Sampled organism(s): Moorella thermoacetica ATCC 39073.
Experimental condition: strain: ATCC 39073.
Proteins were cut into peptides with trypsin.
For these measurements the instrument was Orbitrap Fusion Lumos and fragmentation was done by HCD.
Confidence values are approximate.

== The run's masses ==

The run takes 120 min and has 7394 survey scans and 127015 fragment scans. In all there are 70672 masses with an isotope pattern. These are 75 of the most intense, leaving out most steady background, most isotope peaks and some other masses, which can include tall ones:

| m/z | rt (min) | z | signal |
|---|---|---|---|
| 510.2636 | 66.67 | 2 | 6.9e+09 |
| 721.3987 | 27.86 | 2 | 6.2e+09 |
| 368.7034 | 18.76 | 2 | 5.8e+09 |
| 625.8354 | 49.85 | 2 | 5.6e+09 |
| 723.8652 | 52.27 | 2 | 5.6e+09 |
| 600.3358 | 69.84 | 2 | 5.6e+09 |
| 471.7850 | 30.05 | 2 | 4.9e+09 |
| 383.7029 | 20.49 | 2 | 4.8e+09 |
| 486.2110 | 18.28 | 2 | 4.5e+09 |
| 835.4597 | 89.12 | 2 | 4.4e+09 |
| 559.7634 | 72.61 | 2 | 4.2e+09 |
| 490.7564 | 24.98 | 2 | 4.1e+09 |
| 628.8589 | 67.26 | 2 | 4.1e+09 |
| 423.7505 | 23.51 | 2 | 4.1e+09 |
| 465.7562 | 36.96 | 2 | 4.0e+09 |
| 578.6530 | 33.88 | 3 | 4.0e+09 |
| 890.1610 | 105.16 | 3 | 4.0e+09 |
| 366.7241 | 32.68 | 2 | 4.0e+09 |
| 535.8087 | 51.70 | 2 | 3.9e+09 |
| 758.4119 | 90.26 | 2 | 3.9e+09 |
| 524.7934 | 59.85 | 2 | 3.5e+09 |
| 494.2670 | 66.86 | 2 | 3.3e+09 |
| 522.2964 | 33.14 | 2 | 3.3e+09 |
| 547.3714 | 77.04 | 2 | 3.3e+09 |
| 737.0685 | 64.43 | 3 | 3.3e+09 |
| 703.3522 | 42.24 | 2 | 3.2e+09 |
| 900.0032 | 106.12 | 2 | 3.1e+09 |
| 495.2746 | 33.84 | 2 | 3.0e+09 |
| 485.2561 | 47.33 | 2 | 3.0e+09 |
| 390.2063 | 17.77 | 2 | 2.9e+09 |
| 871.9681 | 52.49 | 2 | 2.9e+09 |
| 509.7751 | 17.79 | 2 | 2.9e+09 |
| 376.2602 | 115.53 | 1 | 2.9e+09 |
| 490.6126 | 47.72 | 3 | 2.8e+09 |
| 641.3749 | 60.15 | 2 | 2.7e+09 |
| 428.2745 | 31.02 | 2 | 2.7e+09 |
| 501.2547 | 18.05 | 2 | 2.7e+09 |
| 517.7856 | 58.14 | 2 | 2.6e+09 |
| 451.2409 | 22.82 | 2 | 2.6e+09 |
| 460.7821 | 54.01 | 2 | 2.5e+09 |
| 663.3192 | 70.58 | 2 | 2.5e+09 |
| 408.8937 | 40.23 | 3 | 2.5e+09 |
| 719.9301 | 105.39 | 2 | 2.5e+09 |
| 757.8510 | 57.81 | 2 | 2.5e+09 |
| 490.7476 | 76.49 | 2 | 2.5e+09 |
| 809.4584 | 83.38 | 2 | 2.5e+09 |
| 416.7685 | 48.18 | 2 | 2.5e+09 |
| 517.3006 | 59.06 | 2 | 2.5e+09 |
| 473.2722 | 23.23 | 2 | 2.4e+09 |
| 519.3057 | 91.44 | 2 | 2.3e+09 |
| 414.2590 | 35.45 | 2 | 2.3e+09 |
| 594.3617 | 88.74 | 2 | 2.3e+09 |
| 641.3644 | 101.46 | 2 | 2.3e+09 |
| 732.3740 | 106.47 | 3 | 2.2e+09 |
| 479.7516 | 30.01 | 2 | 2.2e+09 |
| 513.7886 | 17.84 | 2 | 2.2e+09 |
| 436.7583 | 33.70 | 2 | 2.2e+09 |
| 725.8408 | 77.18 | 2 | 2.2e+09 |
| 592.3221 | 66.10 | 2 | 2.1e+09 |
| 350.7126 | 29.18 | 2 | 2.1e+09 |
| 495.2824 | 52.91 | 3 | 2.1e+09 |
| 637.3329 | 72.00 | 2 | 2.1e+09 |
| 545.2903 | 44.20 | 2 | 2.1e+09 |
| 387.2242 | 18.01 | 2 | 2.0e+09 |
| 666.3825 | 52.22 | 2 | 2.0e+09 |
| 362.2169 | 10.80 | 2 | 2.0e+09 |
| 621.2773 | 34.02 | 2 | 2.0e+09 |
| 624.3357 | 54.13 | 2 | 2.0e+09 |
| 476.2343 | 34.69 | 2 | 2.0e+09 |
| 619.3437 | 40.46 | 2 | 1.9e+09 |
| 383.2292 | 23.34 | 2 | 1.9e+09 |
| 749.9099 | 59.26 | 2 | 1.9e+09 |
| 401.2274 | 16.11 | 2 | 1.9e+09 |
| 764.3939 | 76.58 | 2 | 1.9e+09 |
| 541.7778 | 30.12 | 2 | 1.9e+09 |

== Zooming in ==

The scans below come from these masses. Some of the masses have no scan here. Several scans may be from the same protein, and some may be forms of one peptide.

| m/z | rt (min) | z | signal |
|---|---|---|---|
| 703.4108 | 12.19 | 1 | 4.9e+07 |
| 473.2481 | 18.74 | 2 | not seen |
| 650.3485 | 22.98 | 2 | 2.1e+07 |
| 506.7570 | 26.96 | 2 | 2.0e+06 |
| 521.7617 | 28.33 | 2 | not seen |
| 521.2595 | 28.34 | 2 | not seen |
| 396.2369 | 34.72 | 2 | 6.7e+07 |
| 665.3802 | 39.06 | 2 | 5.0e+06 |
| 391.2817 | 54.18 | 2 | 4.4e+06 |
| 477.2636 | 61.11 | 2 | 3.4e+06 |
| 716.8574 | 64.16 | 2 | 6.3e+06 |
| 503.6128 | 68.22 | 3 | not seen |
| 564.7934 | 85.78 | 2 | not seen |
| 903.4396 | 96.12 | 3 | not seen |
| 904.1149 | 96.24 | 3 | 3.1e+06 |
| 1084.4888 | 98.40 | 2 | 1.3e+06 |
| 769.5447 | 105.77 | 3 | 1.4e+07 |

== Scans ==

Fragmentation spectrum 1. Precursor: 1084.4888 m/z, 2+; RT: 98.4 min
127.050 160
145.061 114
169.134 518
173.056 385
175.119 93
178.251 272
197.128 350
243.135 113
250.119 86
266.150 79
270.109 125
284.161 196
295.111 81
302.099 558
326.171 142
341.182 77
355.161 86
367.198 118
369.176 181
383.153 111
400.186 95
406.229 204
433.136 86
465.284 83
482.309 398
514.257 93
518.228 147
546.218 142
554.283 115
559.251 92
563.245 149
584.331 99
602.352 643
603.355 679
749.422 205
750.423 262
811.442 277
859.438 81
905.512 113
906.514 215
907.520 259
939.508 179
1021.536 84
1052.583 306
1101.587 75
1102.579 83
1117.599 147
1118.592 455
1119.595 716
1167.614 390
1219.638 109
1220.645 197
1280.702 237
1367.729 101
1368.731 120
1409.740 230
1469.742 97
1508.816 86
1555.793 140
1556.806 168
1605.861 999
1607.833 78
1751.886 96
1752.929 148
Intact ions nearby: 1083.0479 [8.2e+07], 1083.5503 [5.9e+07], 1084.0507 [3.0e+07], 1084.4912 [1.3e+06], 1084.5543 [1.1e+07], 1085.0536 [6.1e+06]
Interpretation: unidentified

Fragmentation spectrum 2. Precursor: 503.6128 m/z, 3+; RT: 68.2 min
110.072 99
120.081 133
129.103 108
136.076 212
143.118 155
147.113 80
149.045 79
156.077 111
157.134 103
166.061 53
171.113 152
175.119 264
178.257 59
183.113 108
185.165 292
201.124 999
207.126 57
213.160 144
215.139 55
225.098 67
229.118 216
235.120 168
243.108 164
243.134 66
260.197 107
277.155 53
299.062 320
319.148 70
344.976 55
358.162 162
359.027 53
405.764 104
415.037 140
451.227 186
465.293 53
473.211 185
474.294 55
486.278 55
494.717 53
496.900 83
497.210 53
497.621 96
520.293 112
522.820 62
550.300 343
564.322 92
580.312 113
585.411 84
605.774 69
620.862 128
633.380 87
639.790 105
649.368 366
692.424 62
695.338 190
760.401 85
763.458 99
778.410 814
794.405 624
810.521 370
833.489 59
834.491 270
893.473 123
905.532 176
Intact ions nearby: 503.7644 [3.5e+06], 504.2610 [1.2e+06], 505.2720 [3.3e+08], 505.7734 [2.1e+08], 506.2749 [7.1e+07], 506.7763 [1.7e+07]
Interpretation: QGFMPHPQLIALR isolated at M+1 (65%); alternatively something unlisted (35%)
Protein: Helicase XPB/Ssl2 N-terminal domain-containing protein (Moth_1917, Q2RH72), if the peptide is right
Annotated peaks: 175.119 y1 +R; 585.411 y5; 810.521 y7 +PQ; 405.764 y7^2; 474.294 y8^2 +H; 522.820 y9^2 +P; 110.072 immonium H; 120.081 immonium F

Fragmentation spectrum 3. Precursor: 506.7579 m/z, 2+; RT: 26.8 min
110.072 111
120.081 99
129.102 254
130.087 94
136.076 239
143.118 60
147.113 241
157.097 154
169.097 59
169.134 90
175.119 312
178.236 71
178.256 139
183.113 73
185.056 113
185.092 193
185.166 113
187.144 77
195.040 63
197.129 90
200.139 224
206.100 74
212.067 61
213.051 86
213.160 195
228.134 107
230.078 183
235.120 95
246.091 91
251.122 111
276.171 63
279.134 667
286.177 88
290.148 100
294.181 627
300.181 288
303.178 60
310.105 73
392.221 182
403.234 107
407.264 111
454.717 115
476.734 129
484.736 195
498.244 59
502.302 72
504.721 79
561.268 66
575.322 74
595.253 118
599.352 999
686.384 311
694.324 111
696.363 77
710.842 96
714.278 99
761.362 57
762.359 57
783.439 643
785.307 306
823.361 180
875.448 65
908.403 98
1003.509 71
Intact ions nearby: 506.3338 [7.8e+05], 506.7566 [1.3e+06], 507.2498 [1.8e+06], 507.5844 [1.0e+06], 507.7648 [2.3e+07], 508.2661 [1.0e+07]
Interpretation: DNPSPVLDR (99%)
Protein: Uncharacterized protein (Moth_1076, Q2RJJ9)
Annotated peaks: 175.119 y1 +R; 290.148 y2 +D; 403.234 y3 +L; 502.302 y4 +V; 599.352 y5 +P; 300.181 y5^2; 686.384 y6 +S; 783.439 y7 +P; 392.221 y7^2; 230.078 b2 +DN; 212.067 b2-H2O; 213.051 b2-NH3; 310.105 b3-NH3; 498.244 prec-NH3^2

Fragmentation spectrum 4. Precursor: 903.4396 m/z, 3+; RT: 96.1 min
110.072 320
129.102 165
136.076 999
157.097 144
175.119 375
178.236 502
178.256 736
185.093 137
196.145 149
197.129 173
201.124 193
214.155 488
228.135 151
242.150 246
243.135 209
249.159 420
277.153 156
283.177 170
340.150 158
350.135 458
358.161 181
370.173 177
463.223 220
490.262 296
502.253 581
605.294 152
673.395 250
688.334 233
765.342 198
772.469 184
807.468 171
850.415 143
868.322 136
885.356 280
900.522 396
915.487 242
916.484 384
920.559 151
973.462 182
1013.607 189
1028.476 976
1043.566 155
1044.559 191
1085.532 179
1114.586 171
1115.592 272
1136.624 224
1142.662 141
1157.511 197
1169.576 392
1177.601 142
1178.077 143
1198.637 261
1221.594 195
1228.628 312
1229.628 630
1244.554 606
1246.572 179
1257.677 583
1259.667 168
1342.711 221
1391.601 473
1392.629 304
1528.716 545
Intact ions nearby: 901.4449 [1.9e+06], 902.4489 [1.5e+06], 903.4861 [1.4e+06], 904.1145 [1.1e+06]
Interpretation: IGPSGQLALETIHFSEPYYDEVSR (90%)
Protein: Helicase XPB/Ssl2 N-terminal domain-containing protein (Moth_1917, Q2RH72)
Annotated peaks: 175.119 y1 +R; 490.262 y4 +EVS; 605.294 y5 +D; 1028.476 y8 +PYY; 1157.511 y9 +E; 1244.554 y10 +S; 1391.601 y11 +F; 370.173 int PSGQ; 110.072 immonium H; 136.076 immonium Y
Apparently also in the isolation window: YLDGVDEIQVNLAVTR [z=2] - 277.153 b2; 772.469 y7; 1013.607 y9; 1142.662 y10; 1257.677 y11

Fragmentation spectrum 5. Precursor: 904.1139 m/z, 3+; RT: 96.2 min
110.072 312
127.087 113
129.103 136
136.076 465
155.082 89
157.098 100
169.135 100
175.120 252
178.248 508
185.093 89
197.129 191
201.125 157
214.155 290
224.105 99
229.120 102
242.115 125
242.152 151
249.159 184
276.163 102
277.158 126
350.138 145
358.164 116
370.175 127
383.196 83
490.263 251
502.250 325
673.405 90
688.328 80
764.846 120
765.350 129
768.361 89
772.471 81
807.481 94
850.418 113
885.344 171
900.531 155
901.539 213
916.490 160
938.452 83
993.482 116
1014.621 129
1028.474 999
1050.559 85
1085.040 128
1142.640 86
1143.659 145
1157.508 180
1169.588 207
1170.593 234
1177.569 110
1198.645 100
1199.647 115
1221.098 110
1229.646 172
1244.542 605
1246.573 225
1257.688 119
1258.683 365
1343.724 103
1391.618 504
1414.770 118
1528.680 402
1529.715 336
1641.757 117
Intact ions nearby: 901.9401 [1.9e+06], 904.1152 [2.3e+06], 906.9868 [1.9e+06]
Interpretation: IGPSGQLALETIHFSEPYYDEVSR isolated at M+2 (99%)
Protein: Helicase XPB/Ssl2 N-terminal domain-containing protein (Moth_1917, Q2RH72)
Annotated peaks: 175.120 y1 +R; 490.263 y4 +EVS; 768.361 y6 +YD; 1028.474 y8 +PY; 1157.508 y9 +E; 1244.542 y10 +S; 1391.618 y11 +F; 1528.680 y12 +H; 764.846 y12^2; 1641.757 y13 +I; 1085.040 y18^2; 1177.569 y20^2 +GQ; 1221.098 y21^2 +S; 1050.559 b11-NH3; 224.105 int GPS-H2O; 242.115 int GPS; 370.175 int PSGQ; 110.072 immonium H; 136.076 immonium Y; 765.350 y12^2 13C

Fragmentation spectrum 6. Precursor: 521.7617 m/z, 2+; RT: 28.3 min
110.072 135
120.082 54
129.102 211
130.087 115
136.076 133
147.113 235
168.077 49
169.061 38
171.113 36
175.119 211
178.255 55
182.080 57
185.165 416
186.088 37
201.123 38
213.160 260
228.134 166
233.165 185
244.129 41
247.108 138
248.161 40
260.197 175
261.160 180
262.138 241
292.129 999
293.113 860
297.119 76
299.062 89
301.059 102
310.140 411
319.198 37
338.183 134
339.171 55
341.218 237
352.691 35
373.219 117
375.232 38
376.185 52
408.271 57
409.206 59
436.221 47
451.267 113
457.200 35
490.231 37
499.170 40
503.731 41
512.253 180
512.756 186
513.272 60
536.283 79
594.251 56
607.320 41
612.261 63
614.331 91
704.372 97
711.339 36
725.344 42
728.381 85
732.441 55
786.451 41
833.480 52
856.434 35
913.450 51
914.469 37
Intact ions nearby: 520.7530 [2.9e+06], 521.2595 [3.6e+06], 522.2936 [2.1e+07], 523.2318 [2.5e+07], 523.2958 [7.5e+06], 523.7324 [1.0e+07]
Interpretation: QGQNYLYR isolated at M+1 (98%)
Protein: Uncharacterized protein (Moth_1076, Q2RJJ9)
Annotated peaks: 175.119 y1 +R; 338.183 y2 +Y; 451.267 y3 +L; 614.331 y4 +Y; 728.381 y5 +N; 856.434 y6 +Q; 913.450 y7 +G; 186.088 b2 +QG; 168.077 b2-H2O; 169.061 b2-NH3; 297.119 b3-NH3; 512.253 prec-H2O^2; 136.076 immonium Y; 512.756 prec-H2O^2 13C

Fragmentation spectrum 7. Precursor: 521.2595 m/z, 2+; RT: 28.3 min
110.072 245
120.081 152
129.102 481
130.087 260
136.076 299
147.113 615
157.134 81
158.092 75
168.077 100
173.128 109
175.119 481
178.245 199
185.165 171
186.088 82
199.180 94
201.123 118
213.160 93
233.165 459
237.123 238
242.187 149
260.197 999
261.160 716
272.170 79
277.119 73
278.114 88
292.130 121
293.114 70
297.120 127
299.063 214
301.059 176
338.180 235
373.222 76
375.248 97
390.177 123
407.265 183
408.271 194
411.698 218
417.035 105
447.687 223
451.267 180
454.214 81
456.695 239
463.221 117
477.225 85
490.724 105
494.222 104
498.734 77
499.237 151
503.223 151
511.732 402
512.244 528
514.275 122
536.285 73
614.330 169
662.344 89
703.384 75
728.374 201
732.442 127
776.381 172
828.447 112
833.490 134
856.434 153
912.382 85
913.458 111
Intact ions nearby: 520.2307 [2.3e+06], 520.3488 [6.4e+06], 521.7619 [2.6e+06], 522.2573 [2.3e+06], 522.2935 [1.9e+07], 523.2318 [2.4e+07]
Interpretation: QGQNYLYR (99%)
Protein: Uncharacterized protein (Moth_1076, Q2RJJ9)
Annotated peaks: 175.119 y1 +R; 338.180 y2 +Y; 451.267 y3 +L; 614.330 y4 +Y; 728.374 y5 +N; 856.434 y6 +Q; 913.458 y7 +G; 186.088 b2 +QG; 168.077 b2-H2O; 297.120 b3-NH3; 158.092 a2; 136.076 immonium Y

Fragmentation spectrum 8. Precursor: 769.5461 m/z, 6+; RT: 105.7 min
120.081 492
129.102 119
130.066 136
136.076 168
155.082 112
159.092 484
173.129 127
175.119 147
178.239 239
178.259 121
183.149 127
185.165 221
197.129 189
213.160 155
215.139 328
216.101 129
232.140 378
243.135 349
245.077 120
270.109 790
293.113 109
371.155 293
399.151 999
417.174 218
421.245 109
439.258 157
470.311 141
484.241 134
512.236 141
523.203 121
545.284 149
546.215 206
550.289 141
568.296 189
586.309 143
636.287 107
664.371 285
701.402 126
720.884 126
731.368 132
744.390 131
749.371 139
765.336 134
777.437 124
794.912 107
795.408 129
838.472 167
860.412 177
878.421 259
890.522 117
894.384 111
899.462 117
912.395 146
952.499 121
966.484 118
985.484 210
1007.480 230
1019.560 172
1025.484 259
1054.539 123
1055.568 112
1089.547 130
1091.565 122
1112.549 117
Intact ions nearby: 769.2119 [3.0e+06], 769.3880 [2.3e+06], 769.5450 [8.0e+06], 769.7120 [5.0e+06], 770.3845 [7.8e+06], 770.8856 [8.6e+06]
Interpretation: none found

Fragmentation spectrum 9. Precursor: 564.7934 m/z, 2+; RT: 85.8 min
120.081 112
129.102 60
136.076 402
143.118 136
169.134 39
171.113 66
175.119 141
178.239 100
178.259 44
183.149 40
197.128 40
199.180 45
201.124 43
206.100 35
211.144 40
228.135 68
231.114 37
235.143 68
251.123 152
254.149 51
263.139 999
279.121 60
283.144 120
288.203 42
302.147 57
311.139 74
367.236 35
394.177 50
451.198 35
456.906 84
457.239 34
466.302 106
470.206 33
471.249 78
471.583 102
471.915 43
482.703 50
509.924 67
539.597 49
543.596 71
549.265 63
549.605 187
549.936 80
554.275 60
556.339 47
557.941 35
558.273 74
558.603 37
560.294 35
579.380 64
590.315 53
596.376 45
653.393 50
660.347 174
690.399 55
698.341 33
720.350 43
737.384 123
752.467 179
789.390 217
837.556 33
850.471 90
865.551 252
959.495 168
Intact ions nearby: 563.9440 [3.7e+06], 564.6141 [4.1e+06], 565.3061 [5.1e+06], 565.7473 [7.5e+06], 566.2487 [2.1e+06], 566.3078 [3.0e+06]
Interpretation: MFIFSLNEK (90%)
Protein: Helicase XPB/Ssl2 N-terminal domain-containing protein (Moth_1917, Q2RH72)
Annotated peaks: 590.315 y5; 737.384 y6 +F; 850.471 y7 +I; 279.121 b2 +MF; 129.102 y1-H2O; 720.350 y6-NH3; 251.123 a2; 120.081 immonium F
Apparently also in the isolation window: GLGLEGWELR [z=2] - 171.113 b2; 175.119 y1; 228.135 b3; 288.203 y2; 660.347 y5; 789.390 y6; 959.495 y8

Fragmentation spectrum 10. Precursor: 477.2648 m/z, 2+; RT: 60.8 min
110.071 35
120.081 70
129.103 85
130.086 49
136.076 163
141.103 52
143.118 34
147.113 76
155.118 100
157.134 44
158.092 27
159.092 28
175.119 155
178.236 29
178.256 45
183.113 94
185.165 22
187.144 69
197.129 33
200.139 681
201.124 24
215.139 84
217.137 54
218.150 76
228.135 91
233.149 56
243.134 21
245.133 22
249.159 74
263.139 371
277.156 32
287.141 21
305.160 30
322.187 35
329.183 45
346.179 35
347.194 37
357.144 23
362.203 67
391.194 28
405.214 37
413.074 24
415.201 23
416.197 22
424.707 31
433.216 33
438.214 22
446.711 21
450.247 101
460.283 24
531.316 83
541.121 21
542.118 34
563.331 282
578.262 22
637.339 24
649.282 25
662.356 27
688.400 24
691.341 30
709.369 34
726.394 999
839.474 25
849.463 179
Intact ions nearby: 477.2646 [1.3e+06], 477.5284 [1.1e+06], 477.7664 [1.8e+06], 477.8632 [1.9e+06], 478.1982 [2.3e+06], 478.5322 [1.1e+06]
Interpretation: NIYLQFR (99%)
Protein: Uncharacterized protein (Moth_1076, Q2RJJ9)
Annotated peaks: 175.119 y1 +R; 322.187 y2 +F; 450.247 y3 +Q; 563.331 y4 +L; 726.394 y5 +Y; 839.474 y6 +I; 228.135 b2 +NI; 391.194 b3 +Y; 158.092 y1-NH3; 305.160 y2-NH3; 433.216 y3-NH3; 709.369 y5-NH3; 200.139 a2; 249.159 int IY-CO; 277.156 int IY; 405.214 int YLQ; 120.081 immonium F; 136.076 immonium Y

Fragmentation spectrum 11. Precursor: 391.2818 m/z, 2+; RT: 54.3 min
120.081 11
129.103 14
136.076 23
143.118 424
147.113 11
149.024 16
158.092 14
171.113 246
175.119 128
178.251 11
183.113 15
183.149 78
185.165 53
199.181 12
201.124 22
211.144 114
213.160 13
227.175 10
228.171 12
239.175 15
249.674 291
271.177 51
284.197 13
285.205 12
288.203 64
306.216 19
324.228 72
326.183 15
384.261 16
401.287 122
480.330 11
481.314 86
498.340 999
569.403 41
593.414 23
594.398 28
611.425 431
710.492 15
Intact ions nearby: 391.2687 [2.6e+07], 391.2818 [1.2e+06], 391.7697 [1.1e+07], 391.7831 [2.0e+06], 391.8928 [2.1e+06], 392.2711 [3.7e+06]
Interpretation: VLPLLVK (75%); alternatively something unlisted (25%)
Protein: Helicase XPB/Ssl2 N-terminal domain-containing protein (Moth_1917, Q2RH72), if the peptide is right
Annotated peaks: 147.113 y1 +K; 569.403 y5; 285.205 y5^2; 213.160 b2 +VL; 129.103 y1-H2O; 228.171 y2-H2O; 185.165 a2

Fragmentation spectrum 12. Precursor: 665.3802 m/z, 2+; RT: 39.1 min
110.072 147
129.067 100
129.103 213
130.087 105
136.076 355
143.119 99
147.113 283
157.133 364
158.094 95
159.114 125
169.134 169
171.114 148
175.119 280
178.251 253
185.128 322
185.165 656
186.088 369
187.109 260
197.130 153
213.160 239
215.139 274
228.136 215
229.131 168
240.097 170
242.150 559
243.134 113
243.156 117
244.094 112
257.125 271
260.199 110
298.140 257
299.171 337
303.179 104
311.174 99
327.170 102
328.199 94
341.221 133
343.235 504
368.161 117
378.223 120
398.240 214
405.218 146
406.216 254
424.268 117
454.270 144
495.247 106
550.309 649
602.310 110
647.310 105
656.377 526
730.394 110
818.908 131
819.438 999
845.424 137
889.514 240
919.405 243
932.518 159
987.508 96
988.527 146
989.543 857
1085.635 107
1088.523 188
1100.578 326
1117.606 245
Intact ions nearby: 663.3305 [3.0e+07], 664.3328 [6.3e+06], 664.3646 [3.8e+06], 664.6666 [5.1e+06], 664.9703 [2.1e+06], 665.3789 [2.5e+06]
Interpretation: VIQGIYGQQPVK (99%)
Protein: Uncharacterized protein (Moth_1076, Q2RJJ9)
Annotated peaks: 147.113 y1 +K; 343.235 y3 +PV; 656.377 y6 +GQQ; 819.438 y7 +Y; 932.518 y8 +I; 989.543 y9 +G; 1117.606 y10 +Q; 213.160 b2 +VI; 341.221 b3 +Q; 398.240 b4 +G; 129.103 y1-H2O; 130.087 y1-NH3; 454.270 y4-NH3; 1100.578 y10-NH3; 185.165 a2; 299.171 int IQG; 136.076 immonium Y

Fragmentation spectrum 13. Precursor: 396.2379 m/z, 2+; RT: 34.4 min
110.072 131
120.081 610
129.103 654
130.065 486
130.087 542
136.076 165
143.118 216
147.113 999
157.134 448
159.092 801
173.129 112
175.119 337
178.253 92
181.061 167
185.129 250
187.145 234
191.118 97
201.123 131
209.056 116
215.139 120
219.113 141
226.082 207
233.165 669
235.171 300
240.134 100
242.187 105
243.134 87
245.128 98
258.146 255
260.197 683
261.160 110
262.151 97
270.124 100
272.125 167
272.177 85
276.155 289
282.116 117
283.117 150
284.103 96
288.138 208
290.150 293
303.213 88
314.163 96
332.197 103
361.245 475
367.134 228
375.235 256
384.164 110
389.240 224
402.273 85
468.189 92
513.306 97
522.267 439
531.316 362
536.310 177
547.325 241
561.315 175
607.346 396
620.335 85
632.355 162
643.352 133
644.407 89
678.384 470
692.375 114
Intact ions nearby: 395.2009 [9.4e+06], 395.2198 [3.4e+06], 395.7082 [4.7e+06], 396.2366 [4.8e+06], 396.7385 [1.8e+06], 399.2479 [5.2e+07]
Interpretation: LAAFIEK (90%)
Protein: Pyruvate formate-lyase activating enzyme (Moth_0877, Q2RK45)
Annotated peaks: 147.113 y1 +K; 276.155 y2 +E; 389.240 y3 +I; 536.310 y4 +F; 607.346 y5 +A; 678.384 y6 +A; 185.129 b2 +LA; 129.103 y1-H2O; 130.087 y1-NH3; 258.146 y2-H2O; 157.134 a2; 290.150 int AAF; 332.197 int AFI; 120.081 immonium F

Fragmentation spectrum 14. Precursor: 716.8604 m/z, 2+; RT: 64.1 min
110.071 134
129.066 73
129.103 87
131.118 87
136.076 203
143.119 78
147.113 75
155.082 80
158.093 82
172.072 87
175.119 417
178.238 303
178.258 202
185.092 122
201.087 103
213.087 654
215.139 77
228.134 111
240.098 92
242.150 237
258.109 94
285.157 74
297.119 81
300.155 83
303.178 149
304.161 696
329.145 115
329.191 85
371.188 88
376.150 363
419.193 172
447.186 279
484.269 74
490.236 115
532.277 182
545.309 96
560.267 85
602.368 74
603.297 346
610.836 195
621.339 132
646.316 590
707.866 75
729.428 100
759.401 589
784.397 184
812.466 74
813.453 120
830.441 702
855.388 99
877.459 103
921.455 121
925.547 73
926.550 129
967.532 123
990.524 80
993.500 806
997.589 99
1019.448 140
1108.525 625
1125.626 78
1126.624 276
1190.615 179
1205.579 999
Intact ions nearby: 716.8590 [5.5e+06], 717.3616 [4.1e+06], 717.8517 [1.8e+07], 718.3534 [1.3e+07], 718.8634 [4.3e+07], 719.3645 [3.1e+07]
Interpretation: AGVPDYAINIDER (99%)
Protein: Uncharacterized protein (Moth_1076, Q2RJJ9)
Annotated peaks: 175.119 y1 +R; 304.161 y2 +E; 419.193 y3 +D; 532.277 y4 +I; 646.316 y5 +N; 759.401 y6 +I; 830.441 y7 +A; 993.500 y8 +Y; 1108.525 y9 +D; 1205.579 y10 +P; 603.297 y10^2; 129.066 b2 +AG; 228.134 b3 +V; 158.093 y1-NH3; 185.092 int PD-CO; 213.087 int PD; 376.150 int PDY; 447.186 int PDYA; 136.076 immonium Y

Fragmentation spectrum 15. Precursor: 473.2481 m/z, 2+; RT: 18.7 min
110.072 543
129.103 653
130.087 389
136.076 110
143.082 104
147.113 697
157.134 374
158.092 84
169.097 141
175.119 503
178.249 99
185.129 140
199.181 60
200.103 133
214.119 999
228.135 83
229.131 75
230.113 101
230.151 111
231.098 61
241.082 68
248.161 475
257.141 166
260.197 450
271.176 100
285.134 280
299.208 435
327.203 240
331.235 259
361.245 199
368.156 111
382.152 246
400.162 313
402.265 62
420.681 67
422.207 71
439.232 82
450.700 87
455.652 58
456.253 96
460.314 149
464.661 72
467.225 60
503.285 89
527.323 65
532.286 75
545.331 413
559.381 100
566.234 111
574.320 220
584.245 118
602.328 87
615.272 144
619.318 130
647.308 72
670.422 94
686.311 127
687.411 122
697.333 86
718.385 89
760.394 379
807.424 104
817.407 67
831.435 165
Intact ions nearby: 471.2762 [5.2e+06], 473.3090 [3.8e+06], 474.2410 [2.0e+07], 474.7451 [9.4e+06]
Interpretation: HFDPSLTK isolated at M+1 (85%); alternatively something unlisted (15%)
Protein: CRISPR-associated helicase, Cas3 family (Moth_0498, Q2RL61)
Annotated peaks: 147.113 y1 +K; 248.161 y2 +T; 361.245 y3 +L; 545.331 y5 +PS; 807.424 y7 +FD; 285.134 b2 +HF; 400.162 b3 +D; 584.245 b5 +PS; 697.333 b6 +L; 129.103 y1-H2O; 130.087 y1-NH3; 230.151 y2-H2O; 527.323 y5-H2O; 382.152 b3-H2O; 566.234 b5-H2O; 257.141 a2; 110.072 immonium H

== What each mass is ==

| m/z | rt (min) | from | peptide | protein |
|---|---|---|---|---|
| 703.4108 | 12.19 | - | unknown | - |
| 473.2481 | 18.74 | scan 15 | HFDPSLTK isolated at M+1 | CRISPR-associated helicase, Cas3 family (Q2RL61) |
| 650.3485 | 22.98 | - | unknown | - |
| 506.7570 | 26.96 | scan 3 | DNPSPVLDR | Uncharacterized protein (Q2RJJ9) |
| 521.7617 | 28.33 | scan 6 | QGQNYLYR isolated at M+1 | Uncharacterized protein (Q2RJJ9) |
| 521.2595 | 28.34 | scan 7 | QGQNYLYR | Uncharacterized protein (Q2RJJ9) |
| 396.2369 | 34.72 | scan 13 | LAAFIEK | Pyruvate formate-lyase activating enzyme (Q2RK45) |
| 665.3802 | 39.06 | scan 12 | VIQGIYGQQPVK | Uncharacterized protein (Q2RJJ9) |
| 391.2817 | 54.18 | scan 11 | VLPLLVK (uncertain) | Helicase XPB/Ssl2 N-terminal domain-containing protein (Q2RH72), if the peptide is right |
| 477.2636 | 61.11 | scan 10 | NIYLQFR | Uncharacterized protein (Q2RJJ9) |
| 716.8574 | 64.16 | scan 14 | AGVPDYAINIDER | Uncharacterized protein (Q2RJJ9) |
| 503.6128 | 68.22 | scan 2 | QGFMPHPQLIALR isolated at M+1 (uncertain) | Helicase XPB/Ssl2 N-terminal domain-containing protein (Q2RH72), if the peptide is right |
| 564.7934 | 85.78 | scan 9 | MFIFSLNEK | Helicase XPB/Ssl2 N-terminal domain-containing protein (Q2RH72) |
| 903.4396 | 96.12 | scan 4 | IGPSGQLALETIHFSEPYYDEVSR | Helicase XPB/Ssl2 N-terminal domain-containing protein (Q2RH72) |
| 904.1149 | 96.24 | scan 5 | IGPSGQLALETIHFSEPYYDEVSR isolated at M+2 | Helicase XPB/Ssl2 N-terminal domain-containing protein (Q2RH72) |
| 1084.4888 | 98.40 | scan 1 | unknown | - |
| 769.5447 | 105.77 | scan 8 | unknown | - |

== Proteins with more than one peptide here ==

- Scans 3, 6, 7, 10, 12 and 14: 5 peptides of Uncharacterized protein (Moth_1076, Q2RJJ9). These scans cover residues 82-93, 98-106 and 138-165 of its 179 residues.
- Scans 4, 5 and 9: 2 peptides of Helicase XPB/Ssl2 N-terminal domain-containing protein (Moth_1917, Q2RH72). These scans cover residues 65-88 and 408-416 of its 557 residues. Scans 2 and 11 may belong here too.